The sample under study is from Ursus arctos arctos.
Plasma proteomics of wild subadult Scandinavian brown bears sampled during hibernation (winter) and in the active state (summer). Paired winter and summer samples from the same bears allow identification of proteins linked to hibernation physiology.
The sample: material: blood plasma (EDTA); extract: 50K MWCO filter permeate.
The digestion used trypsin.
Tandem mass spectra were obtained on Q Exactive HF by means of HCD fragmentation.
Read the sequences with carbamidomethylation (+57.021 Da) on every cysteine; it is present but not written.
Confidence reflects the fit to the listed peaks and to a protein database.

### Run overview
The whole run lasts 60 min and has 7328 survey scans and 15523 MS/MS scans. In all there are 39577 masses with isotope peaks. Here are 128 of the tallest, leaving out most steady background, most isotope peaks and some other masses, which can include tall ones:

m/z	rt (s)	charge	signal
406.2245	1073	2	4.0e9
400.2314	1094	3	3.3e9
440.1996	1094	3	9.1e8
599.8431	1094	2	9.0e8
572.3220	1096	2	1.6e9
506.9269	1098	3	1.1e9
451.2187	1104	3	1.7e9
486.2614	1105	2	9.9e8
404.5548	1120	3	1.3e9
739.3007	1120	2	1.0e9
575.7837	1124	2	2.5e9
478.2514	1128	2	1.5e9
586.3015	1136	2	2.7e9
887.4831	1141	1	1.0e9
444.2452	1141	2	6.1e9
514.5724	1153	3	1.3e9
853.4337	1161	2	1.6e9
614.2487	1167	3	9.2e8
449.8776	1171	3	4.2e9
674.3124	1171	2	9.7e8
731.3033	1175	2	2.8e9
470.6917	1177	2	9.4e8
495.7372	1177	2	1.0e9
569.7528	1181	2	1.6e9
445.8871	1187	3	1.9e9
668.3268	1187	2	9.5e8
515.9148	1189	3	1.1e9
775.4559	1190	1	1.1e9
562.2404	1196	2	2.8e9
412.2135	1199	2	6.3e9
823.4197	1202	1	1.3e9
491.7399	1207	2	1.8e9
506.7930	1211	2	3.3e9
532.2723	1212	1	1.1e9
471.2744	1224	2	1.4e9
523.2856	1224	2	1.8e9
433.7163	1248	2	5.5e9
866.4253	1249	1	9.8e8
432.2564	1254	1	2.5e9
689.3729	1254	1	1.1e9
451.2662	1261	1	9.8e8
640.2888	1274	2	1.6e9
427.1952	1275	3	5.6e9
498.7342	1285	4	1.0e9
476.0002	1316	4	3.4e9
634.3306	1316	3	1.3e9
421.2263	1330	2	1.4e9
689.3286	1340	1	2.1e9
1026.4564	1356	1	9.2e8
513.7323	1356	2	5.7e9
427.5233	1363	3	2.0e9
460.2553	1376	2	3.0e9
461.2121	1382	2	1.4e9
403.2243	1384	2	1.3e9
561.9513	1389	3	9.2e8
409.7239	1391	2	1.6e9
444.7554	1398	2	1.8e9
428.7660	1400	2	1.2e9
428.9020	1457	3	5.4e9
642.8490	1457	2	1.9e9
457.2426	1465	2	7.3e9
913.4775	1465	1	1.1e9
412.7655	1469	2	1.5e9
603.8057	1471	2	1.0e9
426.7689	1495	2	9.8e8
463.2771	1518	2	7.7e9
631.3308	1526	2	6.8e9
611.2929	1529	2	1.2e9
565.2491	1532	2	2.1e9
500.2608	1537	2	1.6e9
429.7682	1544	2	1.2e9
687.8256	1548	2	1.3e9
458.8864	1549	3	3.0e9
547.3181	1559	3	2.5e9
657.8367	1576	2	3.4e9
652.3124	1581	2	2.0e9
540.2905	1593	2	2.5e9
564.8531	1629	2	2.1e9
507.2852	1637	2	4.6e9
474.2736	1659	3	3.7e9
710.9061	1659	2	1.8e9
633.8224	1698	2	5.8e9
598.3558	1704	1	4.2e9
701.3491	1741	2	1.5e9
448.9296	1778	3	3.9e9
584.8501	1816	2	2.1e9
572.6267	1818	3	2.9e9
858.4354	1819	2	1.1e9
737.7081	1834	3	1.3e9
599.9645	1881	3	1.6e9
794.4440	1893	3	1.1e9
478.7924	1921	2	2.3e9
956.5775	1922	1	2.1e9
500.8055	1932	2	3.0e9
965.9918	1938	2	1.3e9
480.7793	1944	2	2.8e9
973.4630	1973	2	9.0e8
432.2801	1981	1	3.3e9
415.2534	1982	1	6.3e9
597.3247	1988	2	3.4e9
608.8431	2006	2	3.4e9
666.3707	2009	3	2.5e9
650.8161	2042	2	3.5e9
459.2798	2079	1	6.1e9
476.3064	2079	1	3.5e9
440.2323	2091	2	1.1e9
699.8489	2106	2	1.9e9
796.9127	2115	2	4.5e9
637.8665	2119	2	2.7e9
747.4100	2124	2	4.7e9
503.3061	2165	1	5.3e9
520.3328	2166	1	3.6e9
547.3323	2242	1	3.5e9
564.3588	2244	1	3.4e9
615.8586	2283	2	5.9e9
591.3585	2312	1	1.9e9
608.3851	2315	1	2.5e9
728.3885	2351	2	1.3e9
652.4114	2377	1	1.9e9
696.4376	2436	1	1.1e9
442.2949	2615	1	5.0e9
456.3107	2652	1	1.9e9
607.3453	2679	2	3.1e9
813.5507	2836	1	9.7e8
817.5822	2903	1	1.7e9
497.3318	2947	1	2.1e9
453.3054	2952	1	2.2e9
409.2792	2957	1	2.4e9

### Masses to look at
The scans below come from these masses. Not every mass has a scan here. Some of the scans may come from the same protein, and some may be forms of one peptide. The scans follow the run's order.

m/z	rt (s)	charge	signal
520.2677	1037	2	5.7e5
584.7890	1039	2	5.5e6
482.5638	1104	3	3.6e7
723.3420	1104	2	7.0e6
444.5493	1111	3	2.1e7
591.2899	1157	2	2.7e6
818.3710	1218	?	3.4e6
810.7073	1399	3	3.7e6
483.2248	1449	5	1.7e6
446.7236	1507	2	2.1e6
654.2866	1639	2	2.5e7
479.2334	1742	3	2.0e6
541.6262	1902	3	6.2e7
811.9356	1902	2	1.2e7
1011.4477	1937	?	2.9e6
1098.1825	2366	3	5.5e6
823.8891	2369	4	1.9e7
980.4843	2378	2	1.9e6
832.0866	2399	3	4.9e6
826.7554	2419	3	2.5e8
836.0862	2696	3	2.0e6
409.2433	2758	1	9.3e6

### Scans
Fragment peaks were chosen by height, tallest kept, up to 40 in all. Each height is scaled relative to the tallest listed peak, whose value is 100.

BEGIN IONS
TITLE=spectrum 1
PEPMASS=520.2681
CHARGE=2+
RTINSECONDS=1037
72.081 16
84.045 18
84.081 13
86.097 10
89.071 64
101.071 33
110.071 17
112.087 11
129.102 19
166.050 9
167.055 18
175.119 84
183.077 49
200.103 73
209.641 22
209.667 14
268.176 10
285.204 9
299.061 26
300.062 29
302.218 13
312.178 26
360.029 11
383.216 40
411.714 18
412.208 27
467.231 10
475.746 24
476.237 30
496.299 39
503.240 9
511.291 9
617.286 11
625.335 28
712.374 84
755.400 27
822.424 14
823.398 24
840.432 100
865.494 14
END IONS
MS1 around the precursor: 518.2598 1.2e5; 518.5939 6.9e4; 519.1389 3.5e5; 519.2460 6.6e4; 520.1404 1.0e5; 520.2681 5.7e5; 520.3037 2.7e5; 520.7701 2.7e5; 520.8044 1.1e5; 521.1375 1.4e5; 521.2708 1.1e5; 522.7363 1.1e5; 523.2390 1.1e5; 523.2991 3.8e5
Peaks accounted for: 840.432 (y7), 175.119 (y1), 712.374 (y6), 200.103 (b2), 183.077 (b2-NH3), 383.216 (y3), 496.299 (y4), 101.071 (Q immonium), 476.237 (y8-NH3^2), 625.335 (y5), 412.208 (y7-NH3^2), 312.178 (y2), 475.746 (y8-H2O^2), 823.398 (y7-NH3), 411.714 (y7-H2O^2), 84.045 (E-H2O immonium), 110.071 (H immonium), 822.424 (y7-H2O), 112.087 (R-NH3 immonium), 86.097 (L/I immonium)
First choice: AQQSEIAHR
Confidence in the match: 99%
Source protein: Albumin (ALB, A0A384C9B0, Ursus maritimus)

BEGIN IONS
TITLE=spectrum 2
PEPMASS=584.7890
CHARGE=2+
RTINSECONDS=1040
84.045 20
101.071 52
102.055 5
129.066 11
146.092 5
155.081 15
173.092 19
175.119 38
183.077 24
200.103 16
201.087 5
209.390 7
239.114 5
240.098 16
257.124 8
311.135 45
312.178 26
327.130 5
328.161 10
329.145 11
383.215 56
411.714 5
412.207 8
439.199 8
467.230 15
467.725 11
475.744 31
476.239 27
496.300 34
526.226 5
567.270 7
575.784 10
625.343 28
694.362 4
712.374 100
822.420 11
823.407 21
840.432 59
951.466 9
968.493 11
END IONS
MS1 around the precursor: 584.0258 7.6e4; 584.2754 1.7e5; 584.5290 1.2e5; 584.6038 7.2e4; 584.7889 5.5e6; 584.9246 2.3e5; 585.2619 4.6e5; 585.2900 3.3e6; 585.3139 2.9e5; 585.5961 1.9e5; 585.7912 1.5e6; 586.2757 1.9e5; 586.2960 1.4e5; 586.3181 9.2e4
Against scan 1, the neutral mass is about 129.04 Da heavier. The peaks in common include that scan's y1, y2, y3, y4, y5, y6 and y7. Shifted by that mass: scan 1's b2 to 329.145 (b3 here).
Peaks accounted for: 712.374 (y6), 840.432 (y7), 383.215 (y3), 101.071 (Q immonium), 311.135 (b3-H2O), 175.119 (y1), 496.300 (y4), 475.744 (y8-H2O^2), 625.343 (y5), 476.239 (y8-NH3^2), 312.178 (y2), 183.077 (b2-H2O), 823.407 (y7-NH3), 84.045 (E-H2O immonium), 173.092 (a2), 200.103 (AQ internal), 822.420 (y7-H2O), 968.493 (y8), 329.145 (b3), 328.161 (AQQ internal), 575.784 (p-H2O^2), 951.466 (y8-NH3), 412.207 (y7-NH3^2), 257.124 (QQ internal), 102.055 (a1), 201.087 (b2), 526.226 (b5-H2O), 411.714 (y7-H2O^2), 694.362 (y6-H2O)
First choice: EAQQSEIAHR
Confidence in the match: 99%
Source protein: Albumin (ALB, A0A384C9B0, Ursus maritimus)

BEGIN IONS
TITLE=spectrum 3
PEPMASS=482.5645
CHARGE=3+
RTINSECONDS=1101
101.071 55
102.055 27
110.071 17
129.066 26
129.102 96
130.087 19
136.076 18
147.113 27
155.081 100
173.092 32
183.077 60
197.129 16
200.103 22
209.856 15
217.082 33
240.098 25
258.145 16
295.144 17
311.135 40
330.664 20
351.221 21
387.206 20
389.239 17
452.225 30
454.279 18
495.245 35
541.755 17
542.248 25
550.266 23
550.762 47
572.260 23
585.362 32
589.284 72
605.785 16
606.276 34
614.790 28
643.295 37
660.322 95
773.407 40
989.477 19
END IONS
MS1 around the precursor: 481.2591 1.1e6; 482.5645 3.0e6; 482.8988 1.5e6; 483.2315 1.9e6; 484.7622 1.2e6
Against scan 2, this peptide measures about 277.11 Da heavier. Moved by the same mass: scan 2's y1 to 452.225 (y3 here), y2 to 589.284 (y4 here), y3 to 660.322 (y5 here), y4 to 773.407 (y6 here), y6 to 989.477 (y8 here).
Peaks accounted for: 660.322 (y5), 589.284 (y4), 183.077 (b2-H2O), 101.071 (Q immonium), 550.762 (y9-NH3^2), 773.407 (y6), 311.135 (b3-H2O), 643.295 (y5-NH3), 495.245 (y8^2), 217.082 (SE internal), 173.092 (a2), 452.225 (y3), 614.790 (y10-NH3^2), 102.055 (a1), 550.266 (y9-H2O^2), 572.260 (y4-NH3), 200.103 (AQ internal), 330.664 (y5^2), 387.206 (y6^2), 989.477 (y8), 136.076 (Y immonium), 110.071 (H immonium), 295.144 (y4^2)
First choice: EAQQSEIAHRYN
Confidence in the match: 90%
Source protein: Albumin (ALB, A0A384C9B0, Ursus maritimus)

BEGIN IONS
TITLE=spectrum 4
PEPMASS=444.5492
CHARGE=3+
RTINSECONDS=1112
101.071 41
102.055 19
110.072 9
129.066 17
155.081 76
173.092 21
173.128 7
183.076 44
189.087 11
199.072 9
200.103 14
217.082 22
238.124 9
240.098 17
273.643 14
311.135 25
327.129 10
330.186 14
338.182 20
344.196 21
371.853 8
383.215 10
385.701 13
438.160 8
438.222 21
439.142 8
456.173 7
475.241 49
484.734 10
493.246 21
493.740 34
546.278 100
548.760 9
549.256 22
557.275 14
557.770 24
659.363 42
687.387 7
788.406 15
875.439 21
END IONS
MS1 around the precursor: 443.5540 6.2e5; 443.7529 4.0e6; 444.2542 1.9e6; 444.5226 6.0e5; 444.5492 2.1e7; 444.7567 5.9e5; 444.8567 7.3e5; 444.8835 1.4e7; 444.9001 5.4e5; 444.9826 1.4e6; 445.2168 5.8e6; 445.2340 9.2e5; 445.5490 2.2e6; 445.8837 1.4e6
Against scan 3, this peptide measures about 114.05 Da lighter. Moved by the same mass, divided by the ion's charge: that scan's y3 to 338.182 (y2 here), y4 to 475.241 (y3 here), y4^2 to 238.124 (y3^2 here), y5 to 546.278 (y4 here), y5^2 to 273.643 (y4^2 here).
Peaks accounted for: 546.278 (y4), 475.241 (y3), 183.076 (b2-H2O), 659.363 (y5), 101.071 (Q immonium), 493.740 (y8-NH3^2), 311.135 (b3-H2O), 557.770 (y9-NH3^2), 217.082 (SE internal), 875.439 (y7), 493.246 (y8-H2O^2), 173.092 (a2), 438.222 (y7^2), 338.182 (y2), 102.055 (a1), 788.406 (y6), 330.186 (y5^2), 557.275 (y9-H2O^2), 273.643 (y4^2), 200.103 (AQ internal), 385.701 (y6-H2O^2), 189.087 (SE-CO internal), 199.072 (SE-H2O internal), 110.072 (H immonium), 238.124 (y3^2)
First choice: EAQQSEIAHRY
Confidence in the match: 99%
Source protein: Albumin (ALB, A0A384C9B0, Ursus maritimus)

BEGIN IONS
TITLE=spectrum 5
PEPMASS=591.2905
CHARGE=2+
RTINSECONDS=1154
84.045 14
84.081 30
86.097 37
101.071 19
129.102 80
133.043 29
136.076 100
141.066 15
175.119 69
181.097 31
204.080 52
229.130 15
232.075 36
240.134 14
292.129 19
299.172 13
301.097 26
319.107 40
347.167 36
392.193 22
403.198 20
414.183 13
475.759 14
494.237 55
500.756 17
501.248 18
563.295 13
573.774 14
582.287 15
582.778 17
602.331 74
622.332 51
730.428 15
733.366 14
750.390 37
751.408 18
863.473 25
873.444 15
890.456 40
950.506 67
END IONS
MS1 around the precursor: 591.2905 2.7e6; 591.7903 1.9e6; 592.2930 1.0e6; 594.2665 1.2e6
Peaks accounted for: 175.119 (y1), 950.506 (y8), 494.237 (y4), 204.080 (a2), 622.332 (y5), 319.107 (b3), 750.390 (y6), 86.097 (L/I immonium), 347.167 (y3), 232.075 (b2), 84.081 (K-NH3 immonium), 133.043 (a1), 301.097 (b3-H2O), 863.473 (y7), 101.071 (Q immonium), 582.778 (p-NH3^2), 582.287 (p-H2O^2), 733.366 (y6-NH3), 84.045 (Q-NH3 immonium), 475.759 (y8^2), 414.183 (b4-H2O)
First choice: CASLQKFGDR
Confidence in the match: 99%
Source protein: Albumin (ALB, A0A384C9B0, Ursus maritimus)

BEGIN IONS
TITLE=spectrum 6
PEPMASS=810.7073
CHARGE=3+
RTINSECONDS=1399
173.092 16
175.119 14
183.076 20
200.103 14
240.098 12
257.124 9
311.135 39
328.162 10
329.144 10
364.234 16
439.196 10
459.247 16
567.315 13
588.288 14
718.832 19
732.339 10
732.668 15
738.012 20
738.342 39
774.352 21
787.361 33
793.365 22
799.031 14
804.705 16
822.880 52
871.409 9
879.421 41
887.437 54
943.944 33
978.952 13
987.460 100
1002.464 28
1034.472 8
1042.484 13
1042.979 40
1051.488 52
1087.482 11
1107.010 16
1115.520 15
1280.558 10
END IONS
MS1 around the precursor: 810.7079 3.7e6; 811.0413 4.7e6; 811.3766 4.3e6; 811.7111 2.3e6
Against scan 3, this peptide measures about 984.43 Da heavier. Moved by the same mass, divided by the ion's charge: that scan's y4^2 to 787.361 (y12^2 here), y5^2 to 822.880 (y13^2 here), y6^2 to 879.421 (y14^2 here), y8^2 to 987.460 (y16^2 here).
Peaks accounted for: 987.460 (y16^2), 887.437 (y7), 822.880 (y13^2), 1051.488 (y17^2), 879.421 (y14^2), 1042.979 (y17-NH3^2), 311.135 (b3-H2O), 787.361 (y12^2), 943.944 (y15^2), 1002.464 (y8), 774.352 (y6), 183.076 (b2-H2O), 718.832 (y11^2), 459.247 (y3), 804.705 (p-H2O^3), 173.092 (a2), 1107.010 (y18-NH3^2), 1115.520 (y18^2), 588.288 (y4), 175.119 (y1), 200.103 (AQ internal), 978.952 (y16-NH3^2), 1042.484 (y17-H2O^2), 328.162 (AQQ internal), 329.144 (b3), 1280.558 (y10), 439.196 (b4-H2O), 257.124 (QQ internal)
First choice: EAQQSEIAHRYN[Deamidated]DLGEEHFR
Confidence in the match: 95%
Source protein: Albumin (ALB, A0A384C9B0, Ursus maritimus)

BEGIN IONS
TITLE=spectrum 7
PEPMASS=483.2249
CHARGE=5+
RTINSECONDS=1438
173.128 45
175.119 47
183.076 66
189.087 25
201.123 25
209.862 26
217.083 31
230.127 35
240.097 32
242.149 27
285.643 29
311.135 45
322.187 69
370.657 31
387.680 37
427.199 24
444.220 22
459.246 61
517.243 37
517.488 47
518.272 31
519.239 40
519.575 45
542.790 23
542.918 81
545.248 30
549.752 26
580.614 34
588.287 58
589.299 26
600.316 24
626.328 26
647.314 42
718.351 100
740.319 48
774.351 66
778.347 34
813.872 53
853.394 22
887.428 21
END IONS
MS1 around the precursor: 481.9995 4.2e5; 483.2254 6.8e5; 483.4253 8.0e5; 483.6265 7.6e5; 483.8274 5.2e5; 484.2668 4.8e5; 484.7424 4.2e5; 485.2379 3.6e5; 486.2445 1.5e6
Peaks accounted for: no ion series assigned
First choice: unassigned

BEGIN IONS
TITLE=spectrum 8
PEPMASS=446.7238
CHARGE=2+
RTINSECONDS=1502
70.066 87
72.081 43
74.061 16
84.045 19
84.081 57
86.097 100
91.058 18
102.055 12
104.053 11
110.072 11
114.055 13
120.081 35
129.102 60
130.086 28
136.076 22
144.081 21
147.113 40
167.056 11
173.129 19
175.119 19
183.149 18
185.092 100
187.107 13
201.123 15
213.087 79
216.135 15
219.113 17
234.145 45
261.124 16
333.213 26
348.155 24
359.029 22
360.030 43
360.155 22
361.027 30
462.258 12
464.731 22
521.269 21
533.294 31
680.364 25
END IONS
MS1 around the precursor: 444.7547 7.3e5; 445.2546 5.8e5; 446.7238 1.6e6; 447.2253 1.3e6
Peaks accounted for: 185.092 (a2), 70.066 (a1), 213.087 (b2), 129.102 (y1-H2O), 84.081 (K-NH3 immonium), 234.145 (y2), 72.081 (V immonium), 147.113 (y1), 120.081 (F immonium), 533.294 (y5), 130.086 (y1-NH3), 333.213 (y3), 680.364 (y6), 348.155 (FAE internal), 360.155 (b3), 84.045 (E-H2O immonium), 219.113 (FA internal), 216.135 (y2-H2O), 187.107 (VS internal), 462.258 (y4), 102.055 (E immonium)
First choice: [Delta:H(2)C(2)]-ADFAEVSK
Confidence in the match: 90%
Source protein: Albumin (ALB, A0A384C9B0, Ursus maritimus)

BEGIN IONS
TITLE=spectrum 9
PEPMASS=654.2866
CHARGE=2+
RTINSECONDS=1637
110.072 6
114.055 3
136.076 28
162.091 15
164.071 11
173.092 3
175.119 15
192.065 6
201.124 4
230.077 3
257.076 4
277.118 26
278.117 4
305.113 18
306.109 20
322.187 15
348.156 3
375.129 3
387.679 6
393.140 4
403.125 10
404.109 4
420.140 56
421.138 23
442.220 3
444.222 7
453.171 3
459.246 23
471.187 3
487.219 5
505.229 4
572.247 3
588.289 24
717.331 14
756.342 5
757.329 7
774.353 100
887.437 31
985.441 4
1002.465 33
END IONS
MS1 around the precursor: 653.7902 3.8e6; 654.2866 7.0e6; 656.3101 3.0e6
Compared with scan 6, this peptide measures about 1122.54 Da lighter. Recurring here: that scan's y1, y3, y4, y6, y7 and y8.
Peaks accounted for: 774.353 (y6), 1002.465 (y8), 887.437 (y7), 136.076 (Y immonium), 588.289 (y4), 421.138 (b3), 459.246 (y3), 306.109 (b2), 175.119 (y1), 322.187 (y2), 717.331 (y5), 164.071 (a1), 403.125 (b3-H2O), 444.222 (y7^2), 757.329 (y6-NH3), 110.072 (H immonium), 192.065 (b1), 387.679 (y6^2), 756.342 (y6-H2O), 985.441 (y8-NH3), 393.140 (a3), 404.109 (b3-NH3), 442.220 (y3-NH3), 230.077 (ND internal), 453.171 (GEEH internal)
First choice: [Formyl]-YNDLGEEHFR
Confidence in the match: 80%
Source protein: Albumin (ALB, A0A384C9B0, Ursus maritimus), if the peptide is right

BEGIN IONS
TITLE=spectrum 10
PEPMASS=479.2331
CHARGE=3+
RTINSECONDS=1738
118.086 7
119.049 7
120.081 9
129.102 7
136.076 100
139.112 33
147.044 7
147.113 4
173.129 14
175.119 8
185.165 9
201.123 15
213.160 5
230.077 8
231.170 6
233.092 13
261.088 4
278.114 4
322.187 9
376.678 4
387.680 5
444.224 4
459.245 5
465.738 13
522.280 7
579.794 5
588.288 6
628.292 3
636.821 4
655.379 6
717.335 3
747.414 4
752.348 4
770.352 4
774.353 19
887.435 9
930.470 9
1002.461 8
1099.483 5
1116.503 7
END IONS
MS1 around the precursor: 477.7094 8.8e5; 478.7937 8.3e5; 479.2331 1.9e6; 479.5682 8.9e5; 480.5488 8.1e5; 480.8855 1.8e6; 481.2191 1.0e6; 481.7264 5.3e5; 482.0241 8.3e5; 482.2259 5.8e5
Compared with scan 6, the neutral mass is about 994.42 Da lighter. Shared peaks include that scan's y1, y3, y4, y6, y7 and y8.
Peaks accounted for: 136.076 (Y immonium), 774.353 (y6), 120.081 (F immonium), 322.187 (y2), 887.435 (y7), 1002.461 (y8), 230.077 (ND internal), 175.119 (y1), 1116.503 (y9), 588.288 (y4), 387.680 (y6^2), 1099.483 (y9-NH3), 459.245 (y3), 278.114 (YN internal), 444.224 (y7^2), 717.335 (y5)
First choice: RYNDLGEEHFR
Confidence in the match: 90%
Source protein: Albumin (ALB, A0A384C9B0, Ursus maritimus)

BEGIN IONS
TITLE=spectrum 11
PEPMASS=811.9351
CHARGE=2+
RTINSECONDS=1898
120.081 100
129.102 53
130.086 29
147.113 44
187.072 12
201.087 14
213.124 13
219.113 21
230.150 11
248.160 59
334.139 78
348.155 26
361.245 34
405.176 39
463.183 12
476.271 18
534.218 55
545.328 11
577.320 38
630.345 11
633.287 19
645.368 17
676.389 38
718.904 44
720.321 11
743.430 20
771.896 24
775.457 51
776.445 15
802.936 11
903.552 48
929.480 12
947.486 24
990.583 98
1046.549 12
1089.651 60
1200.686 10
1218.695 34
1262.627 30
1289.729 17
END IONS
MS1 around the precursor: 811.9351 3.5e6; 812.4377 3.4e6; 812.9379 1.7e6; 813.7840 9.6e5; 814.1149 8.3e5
Peaks accounted for: 120.081 (F immonium), 990.583 (y9), 334.139 (b3), 1089.651 (y10), 248.160 (y2), 534.218 (b5), 129.102 (y1-H2O), 775.457 (y7), 903.552 (y8), 718.904 (y13^2), 147.113 (y1), 405.176 (b4), 577.320 (y5), 676.389 (y6), 1218.695 (y11), 361.245 (y3), 1262.627 (b12), 130.086 (y1-NH3), 348.155 (FAE internal), 947.486 (b9), 219.113 (FA internal), 633.287 (b6), 476.271 (y4), 1289.729 (y12), 645.368 (y12^2), 201.087 (AE internal), 929.480 (b9-H2O), 463.183 (DFAE internal), 1046.549 (b10), 187.072 (b2), 545.328 (y10^2), 720.321 (b7), 230.150 (y2-H2O), 802.936 (p-H2O^2), 1200.686 (y11-H2O)
First choice: ADFAEVSKVVTDLTK
Confidence in the match: 99%
Source protein: Albumin (ALB, A0A384C9B0, Ursus maritimus)

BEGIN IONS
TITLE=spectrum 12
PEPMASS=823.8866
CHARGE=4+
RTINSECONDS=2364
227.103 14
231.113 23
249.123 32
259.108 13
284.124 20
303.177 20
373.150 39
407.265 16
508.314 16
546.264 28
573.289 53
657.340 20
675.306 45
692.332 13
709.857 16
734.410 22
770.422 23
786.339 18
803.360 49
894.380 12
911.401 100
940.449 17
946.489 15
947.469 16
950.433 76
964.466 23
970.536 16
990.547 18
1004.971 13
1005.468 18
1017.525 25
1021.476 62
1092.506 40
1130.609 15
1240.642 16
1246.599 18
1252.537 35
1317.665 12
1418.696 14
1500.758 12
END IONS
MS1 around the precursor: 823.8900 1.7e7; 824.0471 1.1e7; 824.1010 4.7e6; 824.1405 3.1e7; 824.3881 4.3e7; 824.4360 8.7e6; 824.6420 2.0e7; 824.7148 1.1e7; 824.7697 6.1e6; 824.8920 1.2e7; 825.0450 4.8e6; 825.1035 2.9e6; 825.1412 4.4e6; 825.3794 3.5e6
Peaks accounted for: 911.401 (b8), 950.433 (y7), 1021.476 (y8), 803.360 (y6), 675.306 (y5), 1092.506 (y9), 1252.537 (y10), 546.264 (y4), 964.466 (b18^2), 303.177 (y2), 284.124 (PDA internal), 786.339 (y6-NH3), 508.314 (PPLVT internal), 709.857 (b13^2), 407.265 (PPLV internal), 227.103 (PE internal), 1418.696 (b13), 894.380 (b8-NH3), 1317.665 (b12)
First choice: HKDDNPGFPPLVTPEPDALCAAFQENEQR
Confidence in the match: 90%
Source protein: Albumin (ALB, A0A384C9B0, Ursus maritimus)

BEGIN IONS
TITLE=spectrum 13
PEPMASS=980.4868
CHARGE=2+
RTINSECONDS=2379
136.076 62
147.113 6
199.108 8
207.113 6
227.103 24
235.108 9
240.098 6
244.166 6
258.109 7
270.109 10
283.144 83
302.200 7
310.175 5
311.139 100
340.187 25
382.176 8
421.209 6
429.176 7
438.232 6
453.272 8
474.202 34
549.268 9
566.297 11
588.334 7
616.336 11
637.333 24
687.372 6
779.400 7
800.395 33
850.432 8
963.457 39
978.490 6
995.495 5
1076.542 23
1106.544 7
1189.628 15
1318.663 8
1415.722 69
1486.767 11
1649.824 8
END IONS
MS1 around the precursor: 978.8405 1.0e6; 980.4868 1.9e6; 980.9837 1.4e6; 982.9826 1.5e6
Peaks accounted for: 311.139 (b2), 283.144 (a2), 1415.722 (y11), 136.076 (Y immonium), 963.457 (y7), 474.202 (b3), 800.395 (y6), 340.187 (PEL internal), 637.333 (y5), 227.103 (PE internal), 1076.542 (y8), 1189.628 (y9), 566.297 (y4), 1486.767 (y12), 616.336 (PELLY internal), 549.268 (y4-NH3), 235.108 (YA internal), 1649.824 (y13), 453.272 (PELL internal), 1318.663 (y10), 199.108 (PE-CO internal), 382.176 (FYA internal), 779.400 (PELLYY internal), 438.232 (y3), 207.113 (YA-CO internal), 147.113 (y1), 421.209 (y3-NH3), 310.175 (y2)
First choice: YFYAPELLYYAQQYK
Confidence in the match: 90%
Source protein: Albumin (ALB, A0A384C9B0, Ursus maritimus)

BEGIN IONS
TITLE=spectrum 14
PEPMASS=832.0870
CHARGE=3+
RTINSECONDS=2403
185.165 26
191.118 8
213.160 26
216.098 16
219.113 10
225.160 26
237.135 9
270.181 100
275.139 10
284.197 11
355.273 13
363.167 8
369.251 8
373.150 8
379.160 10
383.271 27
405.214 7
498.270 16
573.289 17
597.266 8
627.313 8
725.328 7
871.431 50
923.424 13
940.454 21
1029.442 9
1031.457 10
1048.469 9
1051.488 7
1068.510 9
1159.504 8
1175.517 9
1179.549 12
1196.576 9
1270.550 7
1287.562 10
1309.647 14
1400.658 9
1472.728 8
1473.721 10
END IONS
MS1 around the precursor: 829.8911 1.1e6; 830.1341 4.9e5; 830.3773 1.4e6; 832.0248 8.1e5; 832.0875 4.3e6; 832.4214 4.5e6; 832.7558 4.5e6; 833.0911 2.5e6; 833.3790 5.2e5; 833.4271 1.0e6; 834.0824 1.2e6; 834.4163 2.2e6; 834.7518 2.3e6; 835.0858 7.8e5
Peaks accounted for: no ion series assigned
First choice: unknown

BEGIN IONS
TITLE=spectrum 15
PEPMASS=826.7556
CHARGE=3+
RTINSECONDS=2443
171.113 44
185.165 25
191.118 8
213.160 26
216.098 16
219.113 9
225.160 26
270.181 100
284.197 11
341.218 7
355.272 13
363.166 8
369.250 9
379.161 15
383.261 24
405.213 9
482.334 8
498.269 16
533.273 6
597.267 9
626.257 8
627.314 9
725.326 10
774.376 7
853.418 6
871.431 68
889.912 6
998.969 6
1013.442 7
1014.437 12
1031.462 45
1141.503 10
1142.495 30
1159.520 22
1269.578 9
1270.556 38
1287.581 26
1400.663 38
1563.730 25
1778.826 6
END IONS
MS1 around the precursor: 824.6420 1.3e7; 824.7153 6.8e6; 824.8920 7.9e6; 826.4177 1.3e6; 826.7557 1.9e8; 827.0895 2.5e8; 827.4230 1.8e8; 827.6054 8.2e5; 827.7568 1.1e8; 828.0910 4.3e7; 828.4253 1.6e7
Peaks accounted for: 270.181 (b3), 871.431 (y7), 1031.462 (y8), 171.113 (b2), 1270.556 (y10-NH3), 1400.663 (y11), 1142.495 (y9-NH3), 213.160 (LV internal), 1287.581 (y10), 185.165 (LV-CO internal), 1563.730 (y12), 383.261 (b4), 1159.520 (y9), 216.098 (SQ internal), 498.269 (y4), 379.161 (SQY internal), 355.272 (a4), 1014.437 (y8-NH3), 284.197 (LVA internal), 725.326 (PFEDHV internal), 1141.503 (y9-H2O), 1269.578 (y10-H2O), 219.113 (AF internal), 405.213 (QYL internal), 627.314 (y5), 191.118 (AF-CO internal), 363.166 (FSQ internal), 482.334 (b5), 626.257 (PFEDH internal), 774.376 (y6), 998.969 (y16^2), 1778.826 (y14), 533.273 (QYLQ internal), 889.912 (y14^2), 853.418 (y7-H2O)
First choice: GLVLVAFSQYLQQCPFEDHVK
Confidence in the match: 99%
Source protein: Albumin (ALB, A0A384C9B0, Ursus maritimus)

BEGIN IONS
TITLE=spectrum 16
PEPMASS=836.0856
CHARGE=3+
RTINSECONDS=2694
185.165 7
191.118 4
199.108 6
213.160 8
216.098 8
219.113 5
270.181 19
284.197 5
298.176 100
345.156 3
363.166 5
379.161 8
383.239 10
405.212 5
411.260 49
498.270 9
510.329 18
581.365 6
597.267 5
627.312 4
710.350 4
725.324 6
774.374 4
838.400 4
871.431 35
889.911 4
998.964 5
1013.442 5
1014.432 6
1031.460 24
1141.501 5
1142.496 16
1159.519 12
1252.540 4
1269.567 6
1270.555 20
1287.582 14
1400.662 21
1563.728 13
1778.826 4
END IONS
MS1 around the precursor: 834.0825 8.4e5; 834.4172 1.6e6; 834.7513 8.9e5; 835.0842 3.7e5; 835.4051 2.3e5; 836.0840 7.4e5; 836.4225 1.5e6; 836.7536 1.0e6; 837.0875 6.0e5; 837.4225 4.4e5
Relative to scan 15, this peptide measures about 27.99 Da heavier. Shared peaks include scan 15's y8, y9, y10, y11, y12, y14, y14^2 and y16^2. Moved by the same mass: that scan's b2 to 199.108, b3 to 298.176, b4 to 411.260, b5 to 510.329.
Peaks accounted for: 298.176 (b3), 411.260 (b4), 871.431 (y7), 1031.460 (y8), 1400.662 (y11), 1270.555 (y10-NH3), 270.181 (a3), 510.329 (b5), 1142.496 (y9-NH3), 1287.582 (y10), 1563.728 (y12), 1159.519 (y9), 383.239 (y3), 498.270 (y4), 216.098 (SQ internal), 213.160 (LV internal), 379.161 (SQY internal), 185.165 (LV-CO internal), 725.324 (PFEDHV internal), 1269.567 (y10-H2O), 581.365 (b6), 1014.432 (y8-NH3), 199.108 (b2), 998.964 (y16^2), 284.197 (LVA internal), 1141.501 (y9-H2O), 219.113 (AF internal), 1013.442 (y8-H2O), 363.166 (FSQ internal), 405.212 (QYL internal), 627.312 (y5), 191.118 (AF-CO internal), 889.911 (y14^2), 774.374 (y6), 1778.826 (y14), 345.156 (FSQ-H2O internal)
First choice: [Formyl]-GLVLVAFSQYLQQCPFEDHVK
Confidence in the match: 90%
Source protein: Albumin (ALB, A0A384C9B0, Ursus maritimus)

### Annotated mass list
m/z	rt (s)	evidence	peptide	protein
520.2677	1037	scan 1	AQQSEIAHR	ALB
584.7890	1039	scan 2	EAQQSEIAHR	ALB
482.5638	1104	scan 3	EAQQSEIAHRYN	ALB
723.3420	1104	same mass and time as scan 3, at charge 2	EAQQSEIAHRYN	ALB
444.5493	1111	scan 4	EAQQSEIAHRY	ALB
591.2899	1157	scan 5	CASLQKFGDR	ALB
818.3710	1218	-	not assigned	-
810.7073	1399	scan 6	EAQQSEIAHRYN[Deamidated]DLGEEHFR	ALB
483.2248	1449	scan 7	not assigned	-
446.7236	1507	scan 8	[Delta:H(2)C(2)]-ADFAEVSK	ALB
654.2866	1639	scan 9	[Formyl]-YNDLGEEHFR (uncertain)	ALB, if the peptide is right
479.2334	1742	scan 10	RYNDLGEEHFR	ALB
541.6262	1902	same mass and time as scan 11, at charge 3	ADFAEVSKVVTDLTK	ALB
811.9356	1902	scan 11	ADFAEVSKVVTDLTK	ALB
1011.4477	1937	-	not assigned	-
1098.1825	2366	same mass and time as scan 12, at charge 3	HKDDNPGFPPLVTPEPDALCAAFQENEQR	ALB
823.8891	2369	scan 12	HKDDNPGFPPLVTPEPDALCAAFQENEQR	ALB
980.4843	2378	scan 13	YFYAPELLYYAQQYK	ALB
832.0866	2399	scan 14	not assigned	-
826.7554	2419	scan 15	GLVLVAFSQYLQQCPFEDHVK	ALB
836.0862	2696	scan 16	[Formyl]-GLVLVAFSQYLQQCPFEDHVK	ALB
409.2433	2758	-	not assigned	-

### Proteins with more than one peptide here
- Scans 1, 2, 3, 4, 5, 6, 8, 10, 11, 12, 13, 15 and 16: 12 peptides of Albumin (ALB, A0A384C9B0, Ursus maritimus). These scans cover residues 25-65, 129-157, 172-186, 224-233 and 250-264 of its 608 residues. Scan 9 may belong here too.